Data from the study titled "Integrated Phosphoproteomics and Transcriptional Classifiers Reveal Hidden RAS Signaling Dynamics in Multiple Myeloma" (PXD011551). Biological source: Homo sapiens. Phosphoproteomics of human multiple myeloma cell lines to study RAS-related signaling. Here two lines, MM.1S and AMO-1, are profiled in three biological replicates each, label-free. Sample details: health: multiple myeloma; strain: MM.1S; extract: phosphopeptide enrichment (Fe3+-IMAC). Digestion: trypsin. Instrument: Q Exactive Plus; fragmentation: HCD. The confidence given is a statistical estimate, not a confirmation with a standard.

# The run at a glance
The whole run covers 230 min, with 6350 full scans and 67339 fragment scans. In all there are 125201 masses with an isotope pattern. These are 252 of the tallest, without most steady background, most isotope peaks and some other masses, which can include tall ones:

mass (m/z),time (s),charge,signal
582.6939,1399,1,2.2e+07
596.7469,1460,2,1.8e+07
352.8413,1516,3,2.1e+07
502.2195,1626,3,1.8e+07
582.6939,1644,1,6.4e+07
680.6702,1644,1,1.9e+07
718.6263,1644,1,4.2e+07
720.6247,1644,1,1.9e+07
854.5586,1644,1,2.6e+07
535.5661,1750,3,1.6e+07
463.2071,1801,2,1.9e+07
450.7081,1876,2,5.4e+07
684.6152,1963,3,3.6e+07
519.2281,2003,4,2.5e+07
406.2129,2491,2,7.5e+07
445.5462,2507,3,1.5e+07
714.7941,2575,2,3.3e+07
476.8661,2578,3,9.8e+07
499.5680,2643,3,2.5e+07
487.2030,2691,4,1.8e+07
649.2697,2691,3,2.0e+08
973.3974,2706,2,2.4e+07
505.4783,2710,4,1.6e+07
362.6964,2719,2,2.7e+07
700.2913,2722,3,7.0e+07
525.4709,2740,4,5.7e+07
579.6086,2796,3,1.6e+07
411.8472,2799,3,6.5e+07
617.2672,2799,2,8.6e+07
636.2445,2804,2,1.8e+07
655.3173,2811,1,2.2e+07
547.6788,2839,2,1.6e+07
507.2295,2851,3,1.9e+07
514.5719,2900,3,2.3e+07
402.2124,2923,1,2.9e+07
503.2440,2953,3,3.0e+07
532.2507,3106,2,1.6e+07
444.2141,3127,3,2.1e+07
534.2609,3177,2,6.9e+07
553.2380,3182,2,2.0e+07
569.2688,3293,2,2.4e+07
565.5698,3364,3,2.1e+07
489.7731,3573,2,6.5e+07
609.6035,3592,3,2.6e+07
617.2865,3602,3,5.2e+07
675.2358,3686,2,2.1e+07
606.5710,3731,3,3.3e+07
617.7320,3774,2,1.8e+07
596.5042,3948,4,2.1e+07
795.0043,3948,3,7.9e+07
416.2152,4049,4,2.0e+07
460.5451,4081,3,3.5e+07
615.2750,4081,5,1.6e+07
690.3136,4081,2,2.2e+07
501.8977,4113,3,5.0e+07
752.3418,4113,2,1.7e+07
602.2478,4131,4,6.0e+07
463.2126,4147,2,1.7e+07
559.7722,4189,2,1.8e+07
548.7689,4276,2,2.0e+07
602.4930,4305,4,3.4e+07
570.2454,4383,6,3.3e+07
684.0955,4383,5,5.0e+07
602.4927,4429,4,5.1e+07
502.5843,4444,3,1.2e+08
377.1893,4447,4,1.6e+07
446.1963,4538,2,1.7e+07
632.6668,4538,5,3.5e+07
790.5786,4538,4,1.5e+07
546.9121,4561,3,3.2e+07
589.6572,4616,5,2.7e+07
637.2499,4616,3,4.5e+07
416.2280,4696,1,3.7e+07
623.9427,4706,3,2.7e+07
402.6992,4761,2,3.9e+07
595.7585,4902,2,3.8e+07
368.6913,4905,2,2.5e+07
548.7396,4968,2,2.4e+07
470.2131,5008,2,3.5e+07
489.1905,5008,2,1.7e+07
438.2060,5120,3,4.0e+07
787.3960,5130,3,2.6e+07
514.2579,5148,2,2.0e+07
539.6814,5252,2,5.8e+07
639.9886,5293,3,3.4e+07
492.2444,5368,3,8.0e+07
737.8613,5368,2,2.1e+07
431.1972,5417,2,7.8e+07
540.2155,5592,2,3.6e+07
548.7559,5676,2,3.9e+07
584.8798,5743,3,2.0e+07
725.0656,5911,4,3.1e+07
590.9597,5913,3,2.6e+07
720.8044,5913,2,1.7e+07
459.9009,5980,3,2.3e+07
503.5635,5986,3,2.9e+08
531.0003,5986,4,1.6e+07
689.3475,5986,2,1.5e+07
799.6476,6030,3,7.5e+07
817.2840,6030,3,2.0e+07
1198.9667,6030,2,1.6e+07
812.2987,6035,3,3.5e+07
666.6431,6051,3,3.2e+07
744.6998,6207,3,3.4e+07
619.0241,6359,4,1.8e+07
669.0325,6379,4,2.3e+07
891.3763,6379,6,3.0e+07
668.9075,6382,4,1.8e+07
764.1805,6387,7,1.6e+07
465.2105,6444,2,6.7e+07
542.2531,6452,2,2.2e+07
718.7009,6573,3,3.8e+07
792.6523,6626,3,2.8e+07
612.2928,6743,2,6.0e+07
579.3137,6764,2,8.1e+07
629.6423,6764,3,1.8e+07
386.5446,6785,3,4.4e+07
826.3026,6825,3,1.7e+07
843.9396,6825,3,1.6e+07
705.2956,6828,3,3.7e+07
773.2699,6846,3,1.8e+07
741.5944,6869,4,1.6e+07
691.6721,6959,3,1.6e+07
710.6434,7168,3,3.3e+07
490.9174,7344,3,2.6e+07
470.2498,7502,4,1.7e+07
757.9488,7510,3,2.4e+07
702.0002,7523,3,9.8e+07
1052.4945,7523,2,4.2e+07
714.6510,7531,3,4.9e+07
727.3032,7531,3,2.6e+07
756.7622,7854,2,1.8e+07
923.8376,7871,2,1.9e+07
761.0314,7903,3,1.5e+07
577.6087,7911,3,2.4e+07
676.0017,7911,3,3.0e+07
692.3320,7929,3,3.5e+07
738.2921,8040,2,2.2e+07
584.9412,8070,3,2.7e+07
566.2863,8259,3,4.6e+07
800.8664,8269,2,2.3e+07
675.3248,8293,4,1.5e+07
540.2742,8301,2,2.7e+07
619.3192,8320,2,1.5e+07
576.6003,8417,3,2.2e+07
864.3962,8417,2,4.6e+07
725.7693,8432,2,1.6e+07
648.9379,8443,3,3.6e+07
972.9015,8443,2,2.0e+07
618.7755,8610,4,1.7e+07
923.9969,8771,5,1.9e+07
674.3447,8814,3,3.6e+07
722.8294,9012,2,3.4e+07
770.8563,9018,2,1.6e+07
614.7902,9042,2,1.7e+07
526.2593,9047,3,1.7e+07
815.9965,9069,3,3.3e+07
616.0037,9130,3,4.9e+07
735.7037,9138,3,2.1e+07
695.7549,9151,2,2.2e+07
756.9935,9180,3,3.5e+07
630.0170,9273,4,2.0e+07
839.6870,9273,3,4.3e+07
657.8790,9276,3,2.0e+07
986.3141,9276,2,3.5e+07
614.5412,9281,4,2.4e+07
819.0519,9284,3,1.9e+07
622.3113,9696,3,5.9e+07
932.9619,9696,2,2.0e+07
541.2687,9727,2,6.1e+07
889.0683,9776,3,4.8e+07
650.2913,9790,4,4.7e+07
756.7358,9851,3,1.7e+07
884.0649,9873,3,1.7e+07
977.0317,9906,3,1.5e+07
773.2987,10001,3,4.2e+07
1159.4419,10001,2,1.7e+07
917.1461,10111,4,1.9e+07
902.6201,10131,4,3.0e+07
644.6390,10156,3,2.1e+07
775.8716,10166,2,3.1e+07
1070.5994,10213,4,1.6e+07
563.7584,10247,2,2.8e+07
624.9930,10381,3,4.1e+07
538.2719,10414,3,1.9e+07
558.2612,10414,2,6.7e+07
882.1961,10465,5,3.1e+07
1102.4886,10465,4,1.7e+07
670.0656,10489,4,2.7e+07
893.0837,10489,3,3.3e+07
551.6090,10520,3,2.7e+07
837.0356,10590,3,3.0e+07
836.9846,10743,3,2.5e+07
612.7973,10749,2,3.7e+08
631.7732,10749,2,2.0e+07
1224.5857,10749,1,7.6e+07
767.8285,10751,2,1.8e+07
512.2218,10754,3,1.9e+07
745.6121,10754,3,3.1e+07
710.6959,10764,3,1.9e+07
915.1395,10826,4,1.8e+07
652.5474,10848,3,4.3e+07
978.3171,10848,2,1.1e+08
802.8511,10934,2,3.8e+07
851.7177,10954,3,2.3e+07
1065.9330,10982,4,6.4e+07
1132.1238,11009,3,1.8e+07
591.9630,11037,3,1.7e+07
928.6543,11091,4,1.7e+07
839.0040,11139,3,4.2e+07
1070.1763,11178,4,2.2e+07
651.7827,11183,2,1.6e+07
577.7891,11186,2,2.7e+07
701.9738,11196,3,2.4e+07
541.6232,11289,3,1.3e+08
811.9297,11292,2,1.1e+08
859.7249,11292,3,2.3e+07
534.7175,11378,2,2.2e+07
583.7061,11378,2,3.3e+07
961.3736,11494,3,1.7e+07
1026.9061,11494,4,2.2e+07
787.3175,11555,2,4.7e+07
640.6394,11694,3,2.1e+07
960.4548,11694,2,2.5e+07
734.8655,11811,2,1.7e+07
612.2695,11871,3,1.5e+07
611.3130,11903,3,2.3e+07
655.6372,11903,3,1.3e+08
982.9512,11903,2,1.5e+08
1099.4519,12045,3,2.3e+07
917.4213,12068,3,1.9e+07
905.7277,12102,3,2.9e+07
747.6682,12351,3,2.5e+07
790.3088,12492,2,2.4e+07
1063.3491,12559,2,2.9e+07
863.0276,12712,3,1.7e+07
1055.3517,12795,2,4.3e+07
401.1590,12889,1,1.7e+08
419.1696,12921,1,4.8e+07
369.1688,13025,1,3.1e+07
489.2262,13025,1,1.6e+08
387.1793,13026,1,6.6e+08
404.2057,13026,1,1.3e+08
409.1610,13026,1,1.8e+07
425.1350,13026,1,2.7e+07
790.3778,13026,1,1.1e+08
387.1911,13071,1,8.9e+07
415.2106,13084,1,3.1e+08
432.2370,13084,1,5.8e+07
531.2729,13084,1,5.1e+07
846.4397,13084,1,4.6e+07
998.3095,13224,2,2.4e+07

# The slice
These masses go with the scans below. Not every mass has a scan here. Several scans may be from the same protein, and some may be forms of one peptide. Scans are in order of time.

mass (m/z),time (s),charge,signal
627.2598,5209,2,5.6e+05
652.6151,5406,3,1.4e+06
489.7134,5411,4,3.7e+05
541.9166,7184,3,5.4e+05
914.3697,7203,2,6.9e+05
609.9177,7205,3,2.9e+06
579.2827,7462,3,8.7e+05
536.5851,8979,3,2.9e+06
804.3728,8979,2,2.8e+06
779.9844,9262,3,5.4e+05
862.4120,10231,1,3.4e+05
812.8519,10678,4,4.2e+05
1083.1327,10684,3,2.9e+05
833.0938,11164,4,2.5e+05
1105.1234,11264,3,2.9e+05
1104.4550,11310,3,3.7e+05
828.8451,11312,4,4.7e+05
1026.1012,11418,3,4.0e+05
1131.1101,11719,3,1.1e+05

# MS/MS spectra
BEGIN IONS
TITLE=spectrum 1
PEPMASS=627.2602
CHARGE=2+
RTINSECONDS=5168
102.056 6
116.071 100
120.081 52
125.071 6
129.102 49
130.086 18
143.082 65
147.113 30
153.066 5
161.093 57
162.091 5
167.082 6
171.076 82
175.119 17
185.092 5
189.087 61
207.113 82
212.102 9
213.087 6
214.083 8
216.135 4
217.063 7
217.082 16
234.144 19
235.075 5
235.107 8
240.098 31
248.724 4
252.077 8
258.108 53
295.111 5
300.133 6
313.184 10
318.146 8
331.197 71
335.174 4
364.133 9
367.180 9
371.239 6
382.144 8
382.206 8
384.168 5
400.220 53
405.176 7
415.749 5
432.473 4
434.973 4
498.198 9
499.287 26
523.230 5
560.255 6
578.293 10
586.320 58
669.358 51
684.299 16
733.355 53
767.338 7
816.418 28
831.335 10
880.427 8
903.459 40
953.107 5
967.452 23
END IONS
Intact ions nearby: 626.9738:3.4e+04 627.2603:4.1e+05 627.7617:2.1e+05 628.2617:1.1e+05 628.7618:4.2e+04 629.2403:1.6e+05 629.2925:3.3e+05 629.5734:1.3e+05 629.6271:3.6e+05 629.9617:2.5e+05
Peptide call: STSFM(+15.99)SVS(+79.97)PSK
Posterior probability: 99%
Not ruled out: none found
Protein: DEP domain-containing mTOR-interacting protein (DEPTOR, Q8TB45)
What each peak is: {"F immonium": 120.081, "y1-H2O+": 129.102, "y1-NH3+": 130.086, "y1+": 147.113, "a2+": 161.093, "internal PS-H2O": 167.082, "b2-H2O+": 171.076, "internal PS": 185.092, "b2+": 189.087, "internal SF-CO": 207.113, "y2-H2O+": 216.135, "internal M(+15.99)S-H2O": 217.063, "y2+": 234.144, "internal M(+15.99)S": 235.075, "internal SF": 235.107, "b3-H2O+": 258.108, "internal FM(+15.99)": 295.111, "y3-H2O+": 313.184, "y3+": 331.197, "internal SFM(+15.99)-H2O": 364.133, "y7-H3PO4++": 367.180, "internal SFM(+15.99)": 382.144, "y4-H3PO4+": 400.220, "b4-H2O+": 405.176, "y4+": 498.198, "y5-H3PO4+": 499.287, "y6-H3PO4+": 586.320, "y6+": 684.299, "y7-H3PO4+": 733.355, "y7-CH4SO+": 767.338, "y7+": 831.335, "y8-H3PO4+": 880.427, "y9-H3PO4+": 967.452}

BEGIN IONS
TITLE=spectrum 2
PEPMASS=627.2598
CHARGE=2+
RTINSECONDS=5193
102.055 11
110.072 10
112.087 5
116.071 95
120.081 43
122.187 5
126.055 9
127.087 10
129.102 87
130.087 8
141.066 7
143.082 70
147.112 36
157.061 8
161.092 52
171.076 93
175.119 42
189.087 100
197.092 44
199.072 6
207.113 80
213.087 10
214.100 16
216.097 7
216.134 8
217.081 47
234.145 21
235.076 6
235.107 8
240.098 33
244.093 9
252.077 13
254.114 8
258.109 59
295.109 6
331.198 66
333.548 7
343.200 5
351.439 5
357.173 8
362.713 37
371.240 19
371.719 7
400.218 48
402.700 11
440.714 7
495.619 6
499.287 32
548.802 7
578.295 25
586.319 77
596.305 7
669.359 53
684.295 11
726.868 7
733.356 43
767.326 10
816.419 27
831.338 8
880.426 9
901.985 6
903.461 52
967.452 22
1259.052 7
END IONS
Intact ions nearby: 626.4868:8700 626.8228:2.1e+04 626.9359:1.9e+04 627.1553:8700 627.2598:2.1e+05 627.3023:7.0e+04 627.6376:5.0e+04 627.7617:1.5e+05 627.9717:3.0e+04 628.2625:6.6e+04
Same precursor as scan 1 and at about the same time. Recurring here: that scan's b2+, y1+, y2+, y3+, y6+ and y7+.
Peptide call: STSFM(+15.99)SVS(+79.97)PSK
Posterior probability: 99%
Not ruled out: none found
Protein: DEP domain-containing mTOR-interacting protein (DEPTOR, Q8TB45)
What each peak is: {"F immonium": 120.081, "y1-H2O+": 129.102, "y1-NH3+": 130.087, "y1+": 147.112, "a2+": 161.092, "b2-H2O+": 171.076, "b2+": 189.087, "internal SF-CO": 207.113, "y2-H2O+": 216.134, "y2+": 234.145, "internal M(+15.99)S": 235.076, "internal SF": 235.107, "b3-H2O+": 258.109, "internal FM(+15.99)": 295.109, "y3+": 331.198, "y4-H3PO4+": 400.218, "y8-H3PO4++": 440.714, "y5-H3PO4+": 499.287, "y6-H3PO4+": 586.319, "y6+": 684.295, "y7-H3PO4+": 733.356, "y7+": 831.338, "y8-H3PO4+": 880.426, "y9-H3PO4+": 967.452}

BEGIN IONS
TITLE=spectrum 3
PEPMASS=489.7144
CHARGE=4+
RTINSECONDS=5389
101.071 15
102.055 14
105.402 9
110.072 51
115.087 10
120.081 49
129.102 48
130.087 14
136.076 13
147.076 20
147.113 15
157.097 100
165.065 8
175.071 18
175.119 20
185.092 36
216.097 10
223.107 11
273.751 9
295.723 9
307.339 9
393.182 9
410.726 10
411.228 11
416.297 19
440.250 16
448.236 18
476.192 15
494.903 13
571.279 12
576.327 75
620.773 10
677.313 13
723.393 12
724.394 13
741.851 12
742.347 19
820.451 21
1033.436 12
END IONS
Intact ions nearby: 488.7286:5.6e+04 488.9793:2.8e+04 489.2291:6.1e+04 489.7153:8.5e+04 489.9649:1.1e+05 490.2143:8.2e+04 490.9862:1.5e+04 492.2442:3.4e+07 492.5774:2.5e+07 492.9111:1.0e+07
Peptide call: SPSSQETHDS(+79.97)PFC(+57.02)LRK
Posterior probability: 70%
Not ruled out: SPSS(+79.97)QETHDSPFC(+57.02)LRK, 5%
Protein: DEP domain-containing mTOR-interacting protein (DEPTOR, Q8TB45), if the peptide is right
What each peak is, assuming the first: {"Q immonium": 101.071, "E immonium": 102.055, "H immonium": 110.072, "F immonium": 120.081, "y1-H2O+": 129.102, "y1-NH3+": 130.087, "internal SS-CO": 147.076, "y1+": 147.113, "a2+": 157.097, "internal SS": 175.071, "b2+": 185.092, "internal SQ": 216.097, "y6++": 410.726, "y6++ isotope": 411.228, "y3+": 416.297, "b9-H2O++": 476.192, "y9-H3PO4++": 571.279, "y4+": 576.327, "y5+": 723.393, "y6+": 820.451}

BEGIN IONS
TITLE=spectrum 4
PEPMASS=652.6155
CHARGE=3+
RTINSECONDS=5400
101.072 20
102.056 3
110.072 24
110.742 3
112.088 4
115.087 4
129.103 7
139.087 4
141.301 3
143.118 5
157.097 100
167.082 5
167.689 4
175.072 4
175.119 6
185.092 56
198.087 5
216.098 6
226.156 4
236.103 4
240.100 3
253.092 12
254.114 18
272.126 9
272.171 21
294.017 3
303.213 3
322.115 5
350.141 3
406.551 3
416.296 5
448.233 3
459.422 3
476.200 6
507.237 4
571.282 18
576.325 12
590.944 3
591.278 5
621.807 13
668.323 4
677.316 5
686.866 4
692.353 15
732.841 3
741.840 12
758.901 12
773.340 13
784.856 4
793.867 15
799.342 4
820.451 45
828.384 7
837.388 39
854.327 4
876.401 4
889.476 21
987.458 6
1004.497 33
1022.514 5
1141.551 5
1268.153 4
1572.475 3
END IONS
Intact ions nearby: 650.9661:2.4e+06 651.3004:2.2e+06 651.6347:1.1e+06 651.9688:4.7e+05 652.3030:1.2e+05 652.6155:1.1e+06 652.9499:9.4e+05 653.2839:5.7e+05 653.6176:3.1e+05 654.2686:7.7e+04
Peptide call: SPSSQETHDS(+79.97)PFC(+57.02)LRK
Posterior probability: 99%
Not ruled out: none found
Protein: DEP domain-containing mTOR-interacting protein (DEPTOR, Q8TB45)
What each peak is: {"Q immonium": 101.072, "E immonium": 102.056, "H immonium": 110.072, "R-NH3 immonium": 112.088, "y1-H2O+": 129.103, "a2+": 157.097, "b2-H2O+": 167.082, "internal SS": 175.072, "b2+": 185.092, "internal SQ-H2O": 198.087, "internal SQ": 216.098, "internal HD": 253.092, "b3-H2O+": 254.114, "b3+": 272.126, "y2+": 303.213, "y3+": 416.296, "b9-H2O++": 476.200, "y9-H3PO4++": 571.282, "y4+": 576.325, "y10-H3PO4++": 621.807, "y13-H3PO4++": 793.867, "y12++": 799.342, "y6+": 820.451, "y14-H3PO4++": 837.388, "y7-H3PO4+": 889.476, "y7+": 987.458, "y8-H3PO4+": 1004.497, "y9-H3PO4+": 1141.551}

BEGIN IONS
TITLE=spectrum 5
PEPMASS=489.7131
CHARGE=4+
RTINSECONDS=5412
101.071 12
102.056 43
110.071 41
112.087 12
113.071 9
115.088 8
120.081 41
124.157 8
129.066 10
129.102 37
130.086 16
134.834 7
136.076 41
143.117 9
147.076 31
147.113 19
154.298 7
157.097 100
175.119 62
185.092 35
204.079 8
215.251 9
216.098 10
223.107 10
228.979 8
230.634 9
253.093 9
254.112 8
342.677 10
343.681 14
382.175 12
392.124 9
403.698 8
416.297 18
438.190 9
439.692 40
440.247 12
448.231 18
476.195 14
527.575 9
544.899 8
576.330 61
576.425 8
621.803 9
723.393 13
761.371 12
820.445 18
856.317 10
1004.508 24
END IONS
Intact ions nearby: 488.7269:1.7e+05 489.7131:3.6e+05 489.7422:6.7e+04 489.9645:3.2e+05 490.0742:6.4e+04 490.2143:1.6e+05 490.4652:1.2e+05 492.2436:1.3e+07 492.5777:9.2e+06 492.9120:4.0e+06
The same neutral mass as scan 4, in a different charge state and at about the same time. The peaks in common include scan 4's b2+, y3+, y4+ and y6+.
Peptide call: SPSSQETHDS(+79.97)PFC(+57.02)LRK
Posterior probability: 85%
Not ruled out: SPSSQET(+79.97)HDSPFC(+57.02)LRK, 5%
Protein: DEP domain-containing mTOR-interacting protein (DEPTOR, Q8TB45)
What each peak is, assuming the first: {"Q immonium": 101.071, "E immonium": 102.056, "H immonium": 110.071, "R-NH3 immonium": 112.087, "F immonium": 120.081, "y1-H2O+": 129.102, "y1-NH3+": 130.086, "y1+": 147.113, "a2+": 157.097, "b2+": 185.092, "internal SQ": 216.098, "internal HD": 253.093, "b3-H2O+": 254.112, "y3+": 416.297, "b9-H2O++": 476.195, "y4+": 576.330, "y10-H3PO4++": 621.803, "y5+": 723.393, "y6+": 820.445, "y8-H3PO4+": 1004.508}

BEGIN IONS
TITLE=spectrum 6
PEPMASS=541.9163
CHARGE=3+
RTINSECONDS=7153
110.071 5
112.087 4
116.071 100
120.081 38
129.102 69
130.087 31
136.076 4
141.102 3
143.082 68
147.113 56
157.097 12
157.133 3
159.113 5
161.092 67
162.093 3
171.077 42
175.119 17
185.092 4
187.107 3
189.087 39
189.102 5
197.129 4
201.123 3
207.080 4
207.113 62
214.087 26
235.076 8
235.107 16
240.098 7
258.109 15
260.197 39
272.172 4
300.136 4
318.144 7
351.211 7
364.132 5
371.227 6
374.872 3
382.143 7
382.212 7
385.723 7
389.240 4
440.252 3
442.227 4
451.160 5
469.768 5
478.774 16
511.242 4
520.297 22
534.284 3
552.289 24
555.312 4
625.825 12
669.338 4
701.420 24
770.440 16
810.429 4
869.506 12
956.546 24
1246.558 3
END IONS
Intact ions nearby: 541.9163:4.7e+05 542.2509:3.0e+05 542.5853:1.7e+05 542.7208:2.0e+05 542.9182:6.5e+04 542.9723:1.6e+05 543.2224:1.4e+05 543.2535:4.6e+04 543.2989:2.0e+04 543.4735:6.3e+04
Against scan 1, the neutral mass is about 370.22 Da heavier. Shared peaks include scan 1's b2+ and y1+. Shifted by that mass: scan 1's y3+ to 701.420 (y6+ here).
Peptide call: STSFM(+15.99)SVS(+79.97)PSKEIK
Posterior probability: 99%
Not ruled out: none found
Protein: DEP domain-containing mTOR-interacting protein (DEPTOR, Q8TB45)
What each peak is: {"F immonium": 120.081, "y1-H2O+": 129.102, "y1-NH3+": 130.087, "y1+": 147.113, "internal PS-CO": 157.097, "internal SV-CO": 159.113, "a2+": 161.092, "b2-H2O+": 171.077, "internal PS": 185.092, "internal SV": 187.107, "b2+": 189.087, "internal M(+15.99)S-CO": 207.080, "internal SF-CO": 207.113, "internal M(+15.99)S": 235.076, "internal SF": 235.107, "b3-H2O+": 258.109, "y2+": 260.197, "y6++": 351.211, "internal SFM(+15.99)-H2O": 364.132, "y3-H2O+": 371.227, "internal SFM(+15.99)": 382.143, "y7-H3PO4++": 385.723, "y3+": 389.240, "internal PSKE": 442.227, "internal SVS(+79.97)P": 451.160, "y9-H3PO4++": 478.774, "y10-H3PO4++": 552.289, "internal PSKEI": 555.312, "y11-H3PO4++": 625.825, "y12-H3PO4++": 669.338, "y6+": 701.420, "y7-H3PO4+": 770.440, "y8-H3PO4+": 869.506, "y9-H3PO4+": 956.546}

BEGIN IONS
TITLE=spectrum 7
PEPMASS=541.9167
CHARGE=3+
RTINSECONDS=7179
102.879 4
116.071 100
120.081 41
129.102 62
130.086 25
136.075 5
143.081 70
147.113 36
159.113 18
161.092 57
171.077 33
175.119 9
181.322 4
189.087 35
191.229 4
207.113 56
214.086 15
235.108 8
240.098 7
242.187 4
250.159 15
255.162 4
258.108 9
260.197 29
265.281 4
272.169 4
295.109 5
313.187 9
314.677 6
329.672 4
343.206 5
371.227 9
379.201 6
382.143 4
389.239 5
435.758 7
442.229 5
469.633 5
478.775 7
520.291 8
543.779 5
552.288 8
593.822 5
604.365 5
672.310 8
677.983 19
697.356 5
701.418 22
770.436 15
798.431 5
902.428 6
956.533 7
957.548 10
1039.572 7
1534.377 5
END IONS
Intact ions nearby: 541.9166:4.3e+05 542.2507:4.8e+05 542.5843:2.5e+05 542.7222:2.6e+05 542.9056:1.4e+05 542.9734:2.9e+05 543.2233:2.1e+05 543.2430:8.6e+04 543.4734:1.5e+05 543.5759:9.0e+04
The same precursor as scan 6 and at about the same time. Recurring here: scan 6's b2+, y1+, y2+, y3+ and y6+.
Peptide call: STSFM(+15.99)SVS(+79.97)PSKEIK
Posterior probability: 90%
Not ruled out: STSFM(+15.99)S(+79.97)VSPSKEIK, 10%
Protein: DEP domain-containing mTOR-interacting protein (DEPTOR, Q8TB45)
What each peak is, assuming the first: {"F immonium": 120.081, "y1-H2O+": 129.102, "y1-NH3+": 130.086, "y1+": 147.113, "a2+": 161.092, "b2-H2O+": 171.077, "b2+": 189.087, "y2-H2O+": 242.187, "b3-H2O+": 258.108, "y2+": 260.197, "internal PSK": 313.187, "y3-H2O+": 371.227, "internal SFM(+15.99)": 382.143, "y3+": 389.239, "internal PSKE": 442.229, "y9-H3PO4++": 478.775, "y10-H3PO4++": 552.288, "y5+": 604.365, "y6+": 701.418, "y7-H3PO4+": 770.436, "y9-H3PO4+": 956.533}

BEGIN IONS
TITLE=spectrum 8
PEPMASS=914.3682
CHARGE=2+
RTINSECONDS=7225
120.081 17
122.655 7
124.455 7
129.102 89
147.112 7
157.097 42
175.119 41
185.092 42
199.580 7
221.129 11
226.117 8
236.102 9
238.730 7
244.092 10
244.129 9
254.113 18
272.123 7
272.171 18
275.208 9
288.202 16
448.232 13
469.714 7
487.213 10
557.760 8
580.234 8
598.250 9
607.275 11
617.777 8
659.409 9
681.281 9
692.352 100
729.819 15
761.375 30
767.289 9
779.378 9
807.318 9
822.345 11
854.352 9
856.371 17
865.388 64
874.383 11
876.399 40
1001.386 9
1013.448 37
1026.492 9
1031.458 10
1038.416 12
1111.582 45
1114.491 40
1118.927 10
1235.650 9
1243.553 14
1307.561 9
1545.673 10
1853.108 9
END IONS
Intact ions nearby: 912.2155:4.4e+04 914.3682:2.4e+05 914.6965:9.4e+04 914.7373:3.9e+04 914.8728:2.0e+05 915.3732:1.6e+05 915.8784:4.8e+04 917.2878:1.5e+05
Relative to scan 5, the neutral mass is about 128.10 Da lighter. Recurring here: that scan's b2+. Moved by the same mass: that scan's y3+ to 288.202 (y2+ here), y4+ to 448.232 (y3+ here), y6+ to 692.352 (y5+ here).
Peptide call: SPSSQETHDS(+79.97)PFC(+57.02)LR
Posterior probability: 90%
Not ruled out: none found
Protein: DEP domain-containing mTOR-interacting protein (DEPTOR, Q8TB45)
What each peak is: {"F immonium": 120.081, "a2+": 157.097, "y1+": 175.119, "b2+": 185.092, "a3+": 244.129, "b3-H2O+": 254.113, "b3+": 272.123, "y2+": 288.202, "y3+": 448.232, "b5+": 487.213, "y9-H3PO4++": 557.760, "b6-H2O+": 598.250, "y5+": 692.352, "y12-H3PO4++": 729.819, "y6-H3PO4+": 761.375, "precursor-H3PO4++": 865.388, "y7-H3PO4+": 876.399, "b10-H3PO4+": 1038.416, "y10-H3PO4+": 1243.553, "y13-H3PO4+": 1545.673}

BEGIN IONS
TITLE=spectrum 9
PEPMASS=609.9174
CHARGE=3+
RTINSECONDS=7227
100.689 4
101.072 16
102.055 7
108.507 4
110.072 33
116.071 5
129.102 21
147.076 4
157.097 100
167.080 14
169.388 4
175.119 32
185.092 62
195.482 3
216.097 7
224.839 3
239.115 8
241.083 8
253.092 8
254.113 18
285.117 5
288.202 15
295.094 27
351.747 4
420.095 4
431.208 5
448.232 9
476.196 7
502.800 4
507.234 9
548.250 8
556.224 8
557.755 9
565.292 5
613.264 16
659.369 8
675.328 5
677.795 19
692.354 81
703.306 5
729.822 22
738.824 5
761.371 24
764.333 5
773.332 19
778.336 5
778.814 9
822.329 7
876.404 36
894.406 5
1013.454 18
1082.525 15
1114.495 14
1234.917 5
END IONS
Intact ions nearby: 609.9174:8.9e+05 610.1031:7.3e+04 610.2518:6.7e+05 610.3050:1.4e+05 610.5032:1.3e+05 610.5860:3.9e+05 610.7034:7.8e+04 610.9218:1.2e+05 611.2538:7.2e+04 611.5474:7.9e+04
The same neutral mass as scan 8, in a different charge state and at about the same time. Shared peaks include that scan's b2+, y1+, y2+, y3+ and y5+.
Peptide call: SPSSQETHDS(+79.97)PFC(+57.02)LR
Posterior probability: 99%
Not ruled out: none found
Protein: DEP domain-containing mTOR-interacting protein (DEPTOR, Q8TB45)
What each peak is: {"Q immonium": 101.072, "E immonium": 102.055, "H immonium": 110.072, "a2+": 157.097, "b2-H2O+": 167.080, "y1+": 175.119, "b2+": 185.092, "internal SQ": 216.097, "internal TH": 239.115, "internal HD": 253.092, "b3-H2O+": 254.113, "y2+": 288.202, "y3-NH3+": 431.208, "y3+": 448.232, "b9-H2O++": 476.196, "y8-H3PO4++": 507.234, "y8++": 556.224, "y9-H3PO4++": 557.755, "y5-NH3+": 675.328, "y5+": 692.354, "y12-H3PO4++": 729.822, "y6-H3PO4+": 761.371, "y12++": 778.814, "y13++": 822.329, "y7-H3PO4+": 876.404, "y8-H3PO4+": 1013.454}

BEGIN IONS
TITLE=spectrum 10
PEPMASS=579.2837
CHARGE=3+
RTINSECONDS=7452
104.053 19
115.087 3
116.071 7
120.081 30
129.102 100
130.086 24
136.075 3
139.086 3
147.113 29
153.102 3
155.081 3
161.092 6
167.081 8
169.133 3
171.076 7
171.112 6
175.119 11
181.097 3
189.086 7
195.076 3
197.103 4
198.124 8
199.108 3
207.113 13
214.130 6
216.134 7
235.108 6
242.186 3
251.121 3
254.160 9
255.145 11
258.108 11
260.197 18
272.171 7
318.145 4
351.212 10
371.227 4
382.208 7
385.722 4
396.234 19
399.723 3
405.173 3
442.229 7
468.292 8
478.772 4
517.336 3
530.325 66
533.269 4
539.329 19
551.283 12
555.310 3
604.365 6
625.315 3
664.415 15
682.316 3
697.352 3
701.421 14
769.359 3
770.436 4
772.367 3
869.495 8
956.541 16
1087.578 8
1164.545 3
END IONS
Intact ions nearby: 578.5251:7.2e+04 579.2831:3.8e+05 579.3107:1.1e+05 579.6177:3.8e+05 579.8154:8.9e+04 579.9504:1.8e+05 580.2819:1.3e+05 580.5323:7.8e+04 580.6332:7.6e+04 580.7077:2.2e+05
Relative to scan 7, this peptide measures about 112.10 Da heavier. Shared peaks include scan 7's y1+, y2+, y5+ and y6+.
Peptide call: KSTSFMSVS(+79.97)PSKEIK
Posterior probability: 99%
Not ruled out: none found
Protein: DEP domain-containing mTOR-interacting protein (DEPTOR, Q8TB45)
What each peak is: {"M immonium": 104.053, "F immonium": 120.081, "y1-H2O+": 129.102, "y1-NH3+": 130.086, "y1+": 147.113, "b2-H2O+": 198.124, "b2-NH3+": 199.108, "b2+": 216.134, "y2-H2O+": 242.186, "y2+": 260.197, "y6++": 351.212, "y3-H2O+": 371.227, "y7-H3PO4++": 385.722, "internal PSKE": 442.229, "y9-H3PO4++": 478.772, "y4+": 517.336, "b5-H2O+": 533.269, "b5+": 551.283, "internal PSKEI": 555.310, "y5+": 604.365, "b12-H3PO4++": 625.315, "b6+": 682.316, "y6+": 701.421, "b7+": 769.359, "y7-H3PO4+": 770.436, "y8-H3PO4+": 869.495, "y9-H3PO4+": 956.541, "y10-H3PO4+": 1087.578}

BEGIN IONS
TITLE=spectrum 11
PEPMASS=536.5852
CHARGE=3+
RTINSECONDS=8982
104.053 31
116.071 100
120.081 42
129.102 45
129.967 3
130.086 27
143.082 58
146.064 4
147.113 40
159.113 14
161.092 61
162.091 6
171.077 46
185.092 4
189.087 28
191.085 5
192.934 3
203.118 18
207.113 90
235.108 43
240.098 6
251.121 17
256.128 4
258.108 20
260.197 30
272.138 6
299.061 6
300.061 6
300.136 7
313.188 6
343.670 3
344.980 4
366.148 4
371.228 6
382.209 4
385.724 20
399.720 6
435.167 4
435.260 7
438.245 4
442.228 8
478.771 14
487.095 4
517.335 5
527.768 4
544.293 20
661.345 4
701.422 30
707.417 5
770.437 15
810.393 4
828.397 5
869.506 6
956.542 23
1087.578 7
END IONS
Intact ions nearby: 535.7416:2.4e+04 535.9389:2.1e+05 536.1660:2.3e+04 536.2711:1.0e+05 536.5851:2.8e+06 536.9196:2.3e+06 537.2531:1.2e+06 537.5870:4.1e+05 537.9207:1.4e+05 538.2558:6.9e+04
Relative to scan 6, this peptide measures about 15.99 Da lighter. The peaks in common include that scan's b2+, y1+, y2+ and y6+.
Peptide call: STSFMSVS(+79.97)PSKEIK
Posterior probability: 99%
Not ruled out: none found
Protein: DEP domain-containing mTOR-interacting protein (DEPTOR, Q8TB45)
What each peak is: {"M immonium": 104.053, "F immonium": 120.081, "y1-H2O+": 129.102, "y1-NH3+": 130.086, "y1+": 147.113, "a2+": 161.092, "b2-H2O+": 171.077, "internal PS": 185.092, "b2+": 189.087, "internal SF-CO": 207.113, "internal SF": 235.108, "b3-H2O+": 258.108, "y2+": 260.197, "internal PSK": 313.188, "internal SFM": 366.148, "y3-H2O+": 371.228, "y7-H3PO4++": 385.724, "y8-H3PO4++": 435.260, "internal PSKE": 442.228, "y9-H3PO4++": 478.771, "y4+": 517.335, "y9++": 527.768, "y10-H3PO4++": 544.293, "y12-H3PO4++": 661.345, "y6+": 701.422, "y7-H3PO4+": 770.437, "y8-H3PO4+": 869.506, "y9-H3PO4+": 956.542, "y10-H3PO4+": 1087.578}

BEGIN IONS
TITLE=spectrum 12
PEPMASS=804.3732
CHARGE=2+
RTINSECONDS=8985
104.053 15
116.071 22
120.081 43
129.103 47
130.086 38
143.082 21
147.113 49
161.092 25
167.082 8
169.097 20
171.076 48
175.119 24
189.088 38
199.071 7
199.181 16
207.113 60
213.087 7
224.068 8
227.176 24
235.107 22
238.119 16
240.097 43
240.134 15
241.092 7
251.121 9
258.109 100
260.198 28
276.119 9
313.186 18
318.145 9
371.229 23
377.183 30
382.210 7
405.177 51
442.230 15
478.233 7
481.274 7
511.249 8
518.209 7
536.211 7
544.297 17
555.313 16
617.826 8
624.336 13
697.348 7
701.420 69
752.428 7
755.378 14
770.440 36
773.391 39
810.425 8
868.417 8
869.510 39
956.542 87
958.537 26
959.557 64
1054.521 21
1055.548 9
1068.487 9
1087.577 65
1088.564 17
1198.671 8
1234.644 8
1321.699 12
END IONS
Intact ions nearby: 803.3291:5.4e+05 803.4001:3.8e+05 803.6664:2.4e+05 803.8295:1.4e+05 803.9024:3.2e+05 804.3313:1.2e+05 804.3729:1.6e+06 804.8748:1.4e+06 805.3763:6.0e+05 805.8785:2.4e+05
The same neutral mass as scan 11, at another charge and at about the same time. The peaks in common include that scan's b2+, y1+, y2+ and y6+.
Peptide call: STSFMSVS(+79.97)PSKEIK
Posterior probability: 95%
Not ruled out: STSFMSVSPS(+79.97)KEIK, 5%
Protein: DEP domain-containing mTOR-interacting protein (DEPTOR, Q8TB45)
What each peak is, assuming the first: {"M immonium": 104.053, "F immonium": 120.081, "y1-H2O+": 129.103, "y1-NH3+": 130.086, "y1+": 147.113, "a2+": 161.092, "b2-H2O+": 171.076, "b2+": 189.088, "internal SF-CO": 207.113, "internal SF": 235.107, "b3-H2O+": 258.109, "y2+": 260.198, "b3+": 276.119, "internal PSK": 313.186, "y3-H2O+": 371.229, "b4-H2O+": 405.177, "internal PSKE": 442.230, "y10-H3PO4++": 544.297, "internal PSKEI": 555.313, "y11-H3PO4++": 617.826, "y6+": 701.420, "precursor-H3PO4++": 755.378, "y7-H3PO4+": 770.440, "y7+": 868.417, "y8-H3PO4+": 869.510, "y9-H3PO4+": 956.542, "y9+": 1054.521, "y10-H3PO4+": 1087.577, "y11-H3PO4+": 1234.644}

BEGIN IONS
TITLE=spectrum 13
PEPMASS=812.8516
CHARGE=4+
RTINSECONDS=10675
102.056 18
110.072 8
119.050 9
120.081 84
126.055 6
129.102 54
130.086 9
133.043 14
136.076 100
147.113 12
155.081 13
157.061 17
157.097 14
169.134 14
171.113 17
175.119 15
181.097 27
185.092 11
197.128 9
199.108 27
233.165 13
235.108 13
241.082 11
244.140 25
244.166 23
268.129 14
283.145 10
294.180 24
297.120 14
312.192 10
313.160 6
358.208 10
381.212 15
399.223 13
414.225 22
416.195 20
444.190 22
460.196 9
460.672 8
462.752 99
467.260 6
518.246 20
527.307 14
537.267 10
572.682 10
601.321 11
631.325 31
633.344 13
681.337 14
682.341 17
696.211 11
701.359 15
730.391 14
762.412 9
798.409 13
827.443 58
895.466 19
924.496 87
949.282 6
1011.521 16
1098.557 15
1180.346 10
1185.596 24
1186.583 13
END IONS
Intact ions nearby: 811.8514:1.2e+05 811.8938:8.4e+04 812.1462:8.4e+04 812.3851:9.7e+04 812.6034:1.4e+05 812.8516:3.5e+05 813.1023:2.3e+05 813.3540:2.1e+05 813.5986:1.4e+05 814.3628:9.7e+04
Peptide call: RSS(+79.97)M(+15.99)SSC(+57.02)GSSGYFSSSPTLSSSPPVLC(+57.02)NPK isolated at M+1
Posterior probability: 50%
Not ruled out: RS(+79.97)SM(+15.99)SSC(+57.02)GSSGYFSSSPTLSSSPPVLC(+57.02)NPK isolated at M+1, 15%; RSSM(+15.99)S(+79.97)SC(+57.02)GSSGYFSSSPTLSSSPPVLC(+57.02)NPK isolated at M+1, 10%; RSSM(+15.99)SS(+79.97)C(+57.02)GSSGYFSSSPTLSSSPPVLC(+57.02)NPK isolated at M+1, 10%
Protein: DEP domain-containing mTOR-interacting protein (DEPTOR, Q8TB45)
What each peak is, assuming the first: {"F immonium": 120.081, "y1-H2O+": 129.102, "y1-NH3+": 130.086, "C(cam) immonium": 133.043, "Y immonium": 136.076, "y1+": 147.113, "internal SP-CO": 157.097, "internal PV-CO": 169.134, "internal PT-CO": 171.113, "internal PT-H2O": 181.097, "internal SP": 185.092, "internal PV": 197.128, "internal PT": 199.108, "internal FS": 235.108, "b2+": 244.140, "y2+": 244.166, "internal PPV": 294.180, "internal PTL": 312.192, "b3-H3PO4+": 313.160, "y3+": 358.208, "internal SPPV": 381.212, "internal SPTL": 399.223, "y7++": 414.225, "b4-H3PO4+": 460.196, "y8++": 462.752, "y5+": 631.325, "internal PPVLC(+57.02)N": 681.337, "internal PPVLC(+57.02)N isotope": 682.341, "y6+": 730.391, "y7+": 827.443, "y8+": 924.496, "b8+": 949.282, "y9+": 1011.521, "y10+": 1098.557, "y11+": 1185.596}

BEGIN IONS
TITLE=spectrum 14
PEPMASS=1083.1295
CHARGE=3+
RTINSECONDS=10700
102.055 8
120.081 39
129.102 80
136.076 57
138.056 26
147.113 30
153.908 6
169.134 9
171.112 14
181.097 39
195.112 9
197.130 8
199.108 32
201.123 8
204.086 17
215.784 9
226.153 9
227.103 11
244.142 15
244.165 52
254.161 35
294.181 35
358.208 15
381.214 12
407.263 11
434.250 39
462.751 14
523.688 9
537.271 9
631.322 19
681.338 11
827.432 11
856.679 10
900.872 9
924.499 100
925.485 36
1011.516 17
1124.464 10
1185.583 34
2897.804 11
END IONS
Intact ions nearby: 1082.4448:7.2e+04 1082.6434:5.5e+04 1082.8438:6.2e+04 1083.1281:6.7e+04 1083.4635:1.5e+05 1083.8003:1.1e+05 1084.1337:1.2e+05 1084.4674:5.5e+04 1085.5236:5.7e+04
Peptide call: RSSM(+15.99)SSC(+57.02)GSSGYFSSS(+79.97)PTLSSSPPVLC(+57.02)NPK
Posterior probability: 30%
Not ruled out: RSSM(+15.99)SSC(+57.02)GSSGYFSS(+79.97)SPTLSSSPPVLC(+57.02)NPK, 5%; RSSM(+15.99)SSC(+57.02)GSSGYFS(+79.97)SSPTLSSSPPVLC(+57.02)NPK, 5%; RSSM(+15.99)SSC(+57.02)GSSGYFSSSPT(+79.97)LSSSPPVLC(+57.02)NPK, 5%
Protein: DEP domain-containing mTOR-interacting protein (DEPTOR, Q8TB45), if the peptide is right
What each peak is, assuming the first: {"F immonium": 120.081, "y1-H2O+": 129.102, "Y immonium": 136.076, "y1+": 147.113, "internal PV-CO": 169.134, "internal PT-CO": 171.112, "internal PT-H2O": 181.097, "internal PP": 195.112, "internal PV": 197.130, "internal PT": 199.108, "internal LS": 201.123, "y2-H2O+": 226.153, "b2+": 244.142, "y2+": 244.165, "internal PPV": 294.181, "y3+": 358.208, "internal SPPV": 381.214, "internal PPVL": 407.263, "y8++": 462.751, "y5+": 631.322, "internal PPVLC(+57.02)N": 681.338, "y7+": 827.432, "y8+": 924.499, "y9+": 1011.516, "y11+": 1185.583}

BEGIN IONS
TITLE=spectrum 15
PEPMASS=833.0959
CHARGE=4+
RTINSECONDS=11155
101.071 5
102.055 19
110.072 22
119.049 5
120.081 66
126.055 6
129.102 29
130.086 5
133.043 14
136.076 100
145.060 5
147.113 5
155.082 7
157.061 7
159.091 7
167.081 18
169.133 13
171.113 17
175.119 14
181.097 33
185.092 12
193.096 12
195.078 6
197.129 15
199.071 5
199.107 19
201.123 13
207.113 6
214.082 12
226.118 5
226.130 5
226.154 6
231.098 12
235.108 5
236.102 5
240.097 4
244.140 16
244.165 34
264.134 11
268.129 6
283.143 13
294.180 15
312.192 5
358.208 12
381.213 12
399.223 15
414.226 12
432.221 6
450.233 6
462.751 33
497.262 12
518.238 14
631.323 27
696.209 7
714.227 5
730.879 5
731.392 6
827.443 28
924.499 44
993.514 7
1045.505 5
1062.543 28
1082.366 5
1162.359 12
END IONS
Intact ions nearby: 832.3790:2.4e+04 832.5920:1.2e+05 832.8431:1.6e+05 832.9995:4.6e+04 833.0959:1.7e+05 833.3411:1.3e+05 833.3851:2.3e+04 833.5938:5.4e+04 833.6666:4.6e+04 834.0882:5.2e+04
Peptide call: RSS(+79.97)M(+15.99)SSC(+57.02)GSSGYFSSSPTLSSS(+79.97)PPVLC(+57.02)NPK isolated at M+2
Posterior probability: 10%
Not ruled out: RSSM(+15.99)S(+79.97)SC(+57.02)GSSGYFSSSPTLSSS(+79.97)PPVLC(+57.02)NPK isolated at M+2, 5%; RS(+79.97)SM(+15.99)SSC(+57.02)GSSGYFSSSPTLSSS(+79.97)PPVLC(+57.02)NPK isolated at M+2, 5%; RSSM(+15.99)SS(+79.97)C(+57.02)GSSGYFSSSPTLSSS(+79.97)PPVLC(+57.02)NPK isolated at M+2, 5%
Protein: DEP domain-containing mTOR-interacting protein (DEPTOR, Q8TB45), if the peptide is right
What each peak is, assuming the first: {"F immonium": 120.081, "y1-H2O+": 129.102, "y1-NH3+": 130.086, "C(cam) immonium": 133.043, "Y immonium": 136.076, "internal GS": 145.060, "y1+": 147.113, "internal SP-H2O": 167.081, "internal PV-CO": 169.133, "internal PT-CO": 171.113, "internal PT-H2O": 181.097, "internal SP": 185.092, "internal PV": 197.129, "internal PT": 199.107, "internal LS": 201.123, "internal FS-CO": 207.113, "b2-H2O+": 226.130, "y2-H2O+": 226.154, "internal FS": 235.108, "b2+": 244.140, "y2+": 244.165, "internal PPV": 294.180, "internal PTL": 312.192, "y3+": 358.208, "internal SPTL": 399.223, "y7++": 414.226, "y8++": 462.751, "y9-H3PO4++": 497.262, "y4+": 518.238, "y5+": 631.323, "b6-H2O+": 714.227, "y7+": 827.443, "y8+": 924.499, "y9-H3PO4+": 993.514, "b11-H2O+": 1162.359}

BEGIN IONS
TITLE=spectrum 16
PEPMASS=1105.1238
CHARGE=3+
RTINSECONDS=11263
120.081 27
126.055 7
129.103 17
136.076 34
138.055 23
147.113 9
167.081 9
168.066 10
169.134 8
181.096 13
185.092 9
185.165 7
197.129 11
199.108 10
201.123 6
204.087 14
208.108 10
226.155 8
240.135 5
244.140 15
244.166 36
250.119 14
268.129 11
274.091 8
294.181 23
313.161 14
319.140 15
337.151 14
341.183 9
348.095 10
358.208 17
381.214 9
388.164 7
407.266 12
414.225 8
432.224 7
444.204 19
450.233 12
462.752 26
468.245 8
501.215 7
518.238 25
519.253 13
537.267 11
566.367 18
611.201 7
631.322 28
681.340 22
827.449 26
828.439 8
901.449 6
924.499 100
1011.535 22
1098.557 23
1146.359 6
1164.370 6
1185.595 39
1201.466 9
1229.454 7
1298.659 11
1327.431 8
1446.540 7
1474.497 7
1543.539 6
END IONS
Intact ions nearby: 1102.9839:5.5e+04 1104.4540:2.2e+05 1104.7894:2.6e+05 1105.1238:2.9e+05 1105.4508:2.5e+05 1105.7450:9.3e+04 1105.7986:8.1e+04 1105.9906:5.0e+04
Peptide call: RSS(+79.97)MSSC(+57.02)GSSGYFSSS(+79.97)PTLSSSPPVLC(+57.02)NPK isolated at M+2
Posterior probability: 35%
Not ruled out: RS(+79.97)SMSSC(+57.02)GSSGYFSSS(+79.97)PTLSSSPPVLC(+57.02)NPK isolated at M+2, 15%; RSS(+79.97)MSSC(+57.02)GSSGYFS(+79.97)SSPTLSSSPPVLC(+57.02)NPK isolated at M+2, 15%; RSS(+79.97)MSSC(+57.02)GSSGYFSS(+79.97)SPTLSSSPPVLC(+57.02)NPK isolated at M+2, 10%
Protein: DEP domain-containing mTOR-interacting protein (DEPTOR, Q8TB45), if the peptide is right
What each peak is, assuming the first: {"F immonium": 120.081, "y1-H2O+": 129.103, "Y immonium": 136.076, "y1+": 147.113, "internal SP-H2O": 167.081, "internal PV-CO": 169.134, "internal PT-H2O": 181.096, "internal SP": 185.092, "internal PV": 197.129, "internal PT": 199.108, "internal LS": 201.123, "y2-H2O+": 226.155, "b2+": 244.140, "y2+": 244.166, "internal PPV": 294.181, "b3-H3PO4+": 313.161, "y3-NH3+": 341.183, "y3+": 358.208, "internal SPPV": 381.214, "internal LC(+57.02)N": 388.164, "internal PPVL": 407.266, "y7++": 414.225, "b4-H3PO4+": 444.204, "y8++": 462.752, "y4-NH3+": 501.215, "y4+": 518.238, "b5-H2O+": 611.201, "y5+": 631.322, "internal PPVLC(+57.02)N": 681.340, "y7+": 827.449, "y8+": 924.499, "y9+": 1011.535, "y10+": 1098.557, "b11-H2O+": 1146.359, "b11+": 1164.370, "y11+": 1185.595, "b12-H3PO4+": 1229.454, "y12+": 1298.659, "b12+": 1327.431, "b13+": 1474.497, "b14-H2O+": 1543.539}

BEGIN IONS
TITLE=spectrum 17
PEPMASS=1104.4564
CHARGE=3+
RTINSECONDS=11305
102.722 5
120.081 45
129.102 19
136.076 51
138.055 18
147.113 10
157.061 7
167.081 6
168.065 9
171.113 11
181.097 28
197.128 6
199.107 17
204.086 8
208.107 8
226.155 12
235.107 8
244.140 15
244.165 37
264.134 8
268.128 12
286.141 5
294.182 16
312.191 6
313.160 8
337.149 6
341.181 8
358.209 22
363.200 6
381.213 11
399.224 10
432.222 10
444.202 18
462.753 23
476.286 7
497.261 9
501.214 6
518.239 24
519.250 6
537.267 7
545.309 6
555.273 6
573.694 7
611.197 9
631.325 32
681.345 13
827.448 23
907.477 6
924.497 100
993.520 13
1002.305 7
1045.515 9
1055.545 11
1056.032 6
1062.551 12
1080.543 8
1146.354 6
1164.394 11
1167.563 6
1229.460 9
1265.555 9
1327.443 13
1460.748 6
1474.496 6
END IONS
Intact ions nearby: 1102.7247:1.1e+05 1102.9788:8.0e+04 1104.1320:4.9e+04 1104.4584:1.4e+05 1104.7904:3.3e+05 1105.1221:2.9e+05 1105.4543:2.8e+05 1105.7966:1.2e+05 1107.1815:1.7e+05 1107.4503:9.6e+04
Peptide call: RSS(+79.97)MSSC(+57.02)GSSGYFSSSPTLSSS(+79.97)PPVLC(+57.02)NPK
Posterior probability: 60%
Not ruled out: RS(+79.97)SMSSC(+57.02)GSSGYFSSSPTLSSS(+79.97)PPVLC(+57.02)NPK, 25%
Protein: DEP domain-containing mTOR-interacting protein (DEPTOR, Q8TB45), if the peptide is right
What each peak is, assuming the first: {"F immonium": 120.081, "y1-H2O+": 129.102, "Y immonium": 136.076, "y1+": 147.113, "internal PT-CO": 171.113, "internal PT-H2O": 181.097, "internal PV": 197.128, "internal PT": 199.107, "y2-H2O+": 226.155, "internal FS": 235.107, "b2+": 244.140, "y2+": 244.165, "internal SPT-H2O": 268.128, "internal SPT": 286.141, "internal PPV": 294.182, "internal PTL": 312.191, "b3-H3PO4+": 313.160, "y3-NH3+": 341.181, "y3+": 358.209, "internal SPTL": 399.224, "b4-H3PO4+": 444.202, "y8++": 462.753, "y9-H3PO4++": 497.261, "y4-NH3+": 501.214, "y4+": 518.239, "b11-H2O++": 573.694, "b5-H2O+": 611.197, "y5+": 631.325, "y7+": 827.448, "y8-NH3+": 907.477, "y8+": 924.497, "y9-H3PO4+": 993.520, "b9-H2O+": 1002.305, "y10-H3PO4+": 1080.543, "b11+": 1164.394, "b12-H3PO4+": 1229.460, "y11+": 1265.555, "b12+": 1327.443}

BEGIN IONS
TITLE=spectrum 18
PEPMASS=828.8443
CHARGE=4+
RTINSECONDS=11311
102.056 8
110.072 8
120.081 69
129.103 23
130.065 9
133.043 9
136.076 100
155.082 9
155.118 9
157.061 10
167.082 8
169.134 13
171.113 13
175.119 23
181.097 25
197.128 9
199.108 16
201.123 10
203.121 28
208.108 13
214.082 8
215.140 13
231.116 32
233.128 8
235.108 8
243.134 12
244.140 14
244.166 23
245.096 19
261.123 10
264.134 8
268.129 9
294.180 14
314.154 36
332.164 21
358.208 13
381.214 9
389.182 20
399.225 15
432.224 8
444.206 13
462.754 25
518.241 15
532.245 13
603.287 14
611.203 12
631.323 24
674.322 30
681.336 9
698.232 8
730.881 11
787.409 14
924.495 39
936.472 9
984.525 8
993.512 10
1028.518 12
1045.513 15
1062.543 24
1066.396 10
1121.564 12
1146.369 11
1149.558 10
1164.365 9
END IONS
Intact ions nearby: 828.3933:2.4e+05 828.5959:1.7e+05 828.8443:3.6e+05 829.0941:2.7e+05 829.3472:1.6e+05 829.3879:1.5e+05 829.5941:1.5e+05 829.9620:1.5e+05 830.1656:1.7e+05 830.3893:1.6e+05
Peptide call: RSS(+79.97)MSSC(+57.02)GSSGYFSSSPTLSSS(+79.97)PPVLC(+57.02)NPK isolated at M+1
Posterior probability: 15%
Not ruled out: RSS(+79.97)MSSC(+57.02)GSSGYFSSS(+79.97)PTLSSSPPVLC(+57.02)NPK isolated at M+1, 15%; RSS(+79.97)MSSC(+57.02)GSSGYFSSSPTLS(+79.97)SSPPVLC(+57.02)NPK isolated at M+1, 5%; RSS(+79.97)MS(+79.97)SC(+57.02)GSSGYFSSSPTLSSSPPVLC(+57.02)NPK isolated at M+1, 5%
Protein: DEP domain-containing mTOR-interacting protein (DEPTOR, Q8TB45), if the peptide is right
What each peak is, assuming the first: {"F immonium": 120.081, "y1-H2O+": 129.103, "C(cam) immonium": 133.043, "Y immonium": 136.076, "b2+": 244.140, "y2+": 244.166, "internal PPV": 294.180, "y3+": 358.208, "internal SPTL": 399.225, "b4-H3PO4+": 444.206, "y8++": 462.754, "y4+": 518.241, "b5-H2O+": 611.203, "y5+": 631.323, "internal PPVLC(+57.02)N": 681.336, "b6-H2O+": 698.232, "y8+": 924.495, "y9-H3PO4+": 993.512, "b11-H3PO4+": 1066.396, "b11-H2O+": 1146.369}

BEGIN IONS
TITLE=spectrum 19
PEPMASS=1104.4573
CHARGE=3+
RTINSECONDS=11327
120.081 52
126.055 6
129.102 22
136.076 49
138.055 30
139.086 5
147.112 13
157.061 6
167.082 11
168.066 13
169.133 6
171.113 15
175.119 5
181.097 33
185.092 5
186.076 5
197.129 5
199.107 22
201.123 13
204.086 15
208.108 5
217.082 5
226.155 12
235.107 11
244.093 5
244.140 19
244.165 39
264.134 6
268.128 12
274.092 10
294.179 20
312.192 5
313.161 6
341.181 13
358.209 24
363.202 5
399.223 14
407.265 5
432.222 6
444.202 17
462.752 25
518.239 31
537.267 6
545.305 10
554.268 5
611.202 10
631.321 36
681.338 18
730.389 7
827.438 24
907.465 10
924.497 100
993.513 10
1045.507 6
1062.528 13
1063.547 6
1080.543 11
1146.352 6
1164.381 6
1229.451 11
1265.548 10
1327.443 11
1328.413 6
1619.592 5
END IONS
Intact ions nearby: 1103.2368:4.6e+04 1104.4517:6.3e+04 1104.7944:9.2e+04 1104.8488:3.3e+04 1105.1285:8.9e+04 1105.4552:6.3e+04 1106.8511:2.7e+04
Peptide call: RSS(+79.97)MSSC(+57.02)GSSGYFSSSPTLSSS(+79.97)PPVLC(+57.02)NPK
Posterior probability: 50%
Not ruled out: RS(+79.97)SMSSC(+57.02)GSSGYFSSSPTLSSS(+79.97)PPVLC(+57.02)NPK, 15%; RSS(+79.97)MSSC(+57.02)GSSGYFSSSPTLSS(+79.97)SPPVLC(+57.02)NPK, 5%; RSS(+79.97)MSSC(+57.02)GSSGYFSSSPTLS(+79.97)SSPPVLC(+57.02)NPK, 5%
Protein: DEP domain-containing mTOR-interacting protein (DEPTOR, Q8TB45), if the peptide is right
What each peak is, assuming the first: {"F immonium": 120.081, "y1-H2O+": 129.102, "Y immonium": 136.076, "y1+": 147.112, "internal SP-H2O": 167.082, "internal PV-CO": 169.133, "internal PT-CO": 171.113, "internal PT-H2O": 181.097, "internal SP": 185.092, "internal PV": 197.129, "internal PT": 199.107, "internal LS": 201.123, "y2-H2O+": 226.155, "internal FS": 235.107, "b2+": 244.140, "y2+": 244.165, "internal PPV": 294.179, "internal PTL": 312.192, "b3-H3PO4+": 313.161, "y3-NH3+": 341.181, "y3+": 358.209, "internal SPTL": 399.223, "internal PPVL": 407.265, "b4-H3PO4+": 444.202, "y8++": 462.752, "y4+": 518.239, "b5-H2O+": 611.202, "y5+": 631.321, "internal PPVLC(+57.02)N": 681.338, "y6+": 730.389, "y7+": 827.438, "y8-NH3+": 907.465, "y8+": 924.497, "y9-H3PO4+": 993.513, "y10-H3PO4+": 1080.543, "b11+": 1164.381, "y11+": 1265.548, "b12+": 1327.443}

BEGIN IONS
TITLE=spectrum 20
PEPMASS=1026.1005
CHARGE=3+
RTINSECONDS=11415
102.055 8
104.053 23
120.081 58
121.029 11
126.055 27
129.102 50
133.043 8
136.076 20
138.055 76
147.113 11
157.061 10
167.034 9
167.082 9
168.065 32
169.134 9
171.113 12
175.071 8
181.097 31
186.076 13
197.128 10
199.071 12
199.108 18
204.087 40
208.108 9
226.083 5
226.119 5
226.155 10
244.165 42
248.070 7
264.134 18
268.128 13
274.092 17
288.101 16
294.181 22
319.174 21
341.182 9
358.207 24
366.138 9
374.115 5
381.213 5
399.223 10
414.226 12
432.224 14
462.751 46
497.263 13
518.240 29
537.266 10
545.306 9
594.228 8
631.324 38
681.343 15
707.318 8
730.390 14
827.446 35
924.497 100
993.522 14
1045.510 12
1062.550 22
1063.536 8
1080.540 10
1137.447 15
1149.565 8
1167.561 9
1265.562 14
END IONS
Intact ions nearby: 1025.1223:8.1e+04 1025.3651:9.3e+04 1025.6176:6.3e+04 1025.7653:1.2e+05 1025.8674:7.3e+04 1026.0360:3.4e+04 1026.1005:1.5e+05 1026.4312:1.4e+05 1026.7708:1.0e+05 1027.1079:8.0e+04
Peptide call: SSMSSC(+57.02)GSSGYFSSSPTLSSS(+79.97)PPVLC(+57.02)NPK isolated at M+1
Posterior probability: 85%
Not ruled out: none found
Protein: DEP domain-containing mTOR-interacting protein (DEPTOR, Q8TB45)
What each peak is: {"M immonium": 104.053, "F immonium": 120.081, "y1-H2O+": 129.102, "C(cam) immonium": 133.043, "Y immonium": 136.076, "y1+": 147.113, "b2-H2O+": 157.061, "internal PV-CO": 169.134, "internal PT-CO": 171.113, "b2+": 175.071, "internal PT-H2O": 181.097, "internal PV": 197.128, "internal PT": 199.108, "y2-H2O+": 226.155, "y2+": 244.165, "internal SC(+57.02)": 248.070, "b3-H2O+": 288.101, "internal PPV": 294.181, "y3-NH3+": 341.182, "y3+": 358.207, "internal SPTL": 399.223, "y7++": 414.226, "y8++": 462.751, "y9-H3PO4++": 497.263, "y4+": 518.240, "y5+": 631.324, "internal PPVLC(+57.02)N": 681.343, "y6+": 730.390, "y7+": 827.446, "y8+": 924.497, "y9-H3PO4+": 993.522, "y10-H3PO4+": 1080.540, "y11+": 1265.562}

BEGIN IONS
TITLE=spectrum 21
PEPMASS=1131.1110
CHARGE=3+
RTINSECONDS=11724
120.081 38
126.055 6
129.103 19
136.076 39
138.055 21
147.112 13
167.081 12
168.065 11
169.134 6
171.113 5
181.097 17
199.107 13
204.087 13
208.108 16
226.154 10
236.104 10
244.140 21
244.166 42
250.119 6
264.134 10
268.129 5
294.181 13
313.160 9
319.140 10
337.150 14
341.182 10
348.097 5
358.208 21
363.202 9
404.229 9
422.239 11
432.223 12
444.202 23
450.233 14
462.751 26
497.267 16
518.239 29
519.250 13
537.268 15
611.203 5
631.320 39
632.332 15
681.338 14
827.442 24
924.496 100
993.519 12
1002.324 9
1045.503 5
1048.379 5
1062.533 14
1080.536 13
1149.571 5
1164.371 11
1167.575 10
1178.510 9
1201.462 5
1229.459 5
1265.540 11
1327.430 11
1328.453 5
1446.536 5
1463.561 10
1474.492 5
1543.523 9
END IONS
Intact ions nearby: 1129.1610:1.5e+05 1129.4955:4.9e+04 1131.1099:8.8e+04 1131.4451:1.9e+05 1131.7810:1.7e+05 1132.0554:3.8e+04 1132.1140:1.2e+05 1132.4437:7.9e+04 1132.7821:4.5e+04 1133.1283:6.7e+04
Peptide call: RSS(+79.97)MSSC(+57.02)GSSGYFS(+79.97)SSPTLSSS(+79.97)PPVLC(+57.02)NPK
Posterior probability: 45%
Not ruled out: RSS(+79.97)MSSC(+57.02)GSSGYFSSS(+79.97)PTLSS(+79.97)SPPVLC(+57.02)NPK, 35%; RSS(+79.97)MSSC(+57.02)GSSGYFSS(+79.97)SPTLSS(+79.97)SPPVLC(+57.02)NPK, 5%; RSS(+79.97)MSSC(+57.02)GSSGYFSSSPT(+79.97)LSS(+79.97)SPPVLC(+57.02)NPK, 5%
Protein: DEP domain-containing mTOR-interacting protein (DEPTOR, Q8TB45)
What each peak is, assuming the first: {"F immonium": 120.081, "y1-H2O+": 129.103, "Y immonium": 136.076, "y1+": 147.112, "internal PT-CO": 171.113, "internal PT-H2O": 181.097, "internal PT": 199.107, "y2-H2O+": 226.154, "b2+": 244.140, "y2+": 244.166, "internal PPV": 294.181, "b3-H3PO4+": 313.160, "y3-NH3+": 341.182, "y3+": 358.208, "b4-H3PO4+": 444.202, "y8++": 462.751, "y9-H3PO4++": 497.267, "y4+": 518.239, "b5-H2O+": 611.203, "y5+": 631.320, "internal PPVLC(+57.02)N": 681.338, "y7+": 827.442, "y8+": 924.496, "y9-H3PO4+": 993.519, "b9-H2O+": 1002.324, "y10-H3PO4+": 1080.536, "b11+": 1164.371, "y11-H3PO4+": 1167.575, "y10+": 1178.510, "b12-H3PO4+": 1229.459, "y11+": 1265.540, "b12+": 1327.430, "b13+": 1474.492, "b14-H3PO4+": 1543.523}

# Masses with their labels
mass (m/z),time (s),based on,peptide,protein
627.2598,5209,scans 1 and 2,STSFM(+15.99)SVS(+79.97)PSK,DEPTOR
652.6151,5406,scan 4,SPSSQETHDS(+79.97)PFC(+57.02)LRK,DEPTOR
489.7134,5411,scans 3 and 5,SPSSQETHDS(+79.97)PFC(+57.02)LRK (site uncertain),DEPTOR
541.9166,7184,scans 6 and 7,STSFM(+15.99)SVS(+79.97)PSKEIK,DEPTOR
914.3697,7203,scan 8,SPSSQETHDS(+79.97)PFC(+57.02)LR,DEPTOR
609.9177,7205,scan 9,SPSSQETHDS(+79.97)PFC(+57.02)LR,DEPTOR
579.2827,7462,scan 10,KSTSFMSVS(+79.97)PSKEIK,DEPTOR
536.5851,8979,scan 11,STSFMSVS(+79.97)PSKEIK,DEPTOR
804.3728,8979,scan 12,STSFMSVS(+79.97)PSKEIK (site uncertain),DEPTOR
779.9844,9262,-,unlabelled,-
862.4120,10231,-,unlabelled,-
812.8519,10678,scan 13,RSS(+79.97)M(+15.99)SSC(+57.02)GSSGYFSSSPTLSSSPPVLC(+57.02)NPK isolated at M+1 (site uncertain),DEPTOR
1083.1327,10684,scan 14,RSSM(+15.99)SSC(+57.02)GSSGYFSSS(+79.97)PTLSSSPPVLC(+57.02)NPK (only a guess),"DEPTOR, if the peptide is right"
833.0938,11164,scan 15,RSS(+79.97)M(+15.99)SSC(+57.02)GSSGYFSSSPTLSSS(+79.97)PPVLC(+57.02)NPK isolated at M+2 (only a guess),"DEPTOR, if the peptide is right"
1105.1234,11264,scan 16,RSS(+79.97)MSSC(+57.02)GSSGYFSSS(+79.97)PTLSSSPPVLC(+57.02)NPK isolated at M+2 (only a guess),"DEPTOR, if the peptide is right"
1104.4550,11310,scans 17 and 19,RSS(+79.97)MSSC(+57.02)GSSGYFSSSPTLSSS(+79.97)PPVLC(+57.02)NPK (uncertain),"DEPTOR, if the peptide is right"
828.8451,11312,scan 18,RSS(+79.97)MSSC(+57.02)GSSGYFSSSPTLSSS(+79.97)PPVLC(+57.02)NPK isolated at M+1 (only a guess),"DEPTOR, if the peptide is right"
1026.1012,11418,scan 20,SSMSSC(+57.02)GSSGYFSSSPTLSSS(+79.97)PPVLC(+57.02)NPK isolated at M+1,DEPTOR
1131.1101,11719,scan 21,RSS(+79.97)MSSC(+57.02)GSSGYFS(+79.97)SSPTLSSS(+79.97)PPVLC(+57.02)NPK (site uncertain),DEPTOR

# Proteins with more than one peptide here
- Scans 1, 2, 4, 5, 6, 7, 8, 9, 10, 11, 12, 13, 20 and 21: 7 peptides of DEP domain-containing mTOR-interacting protein (DEPTOR, Q8TB45). These scans cover residues 235-250, 257-271 and 278-307 of its 409 residues. Scans 3, 14, 15, 16, 17, 18 and 19 may belong here too.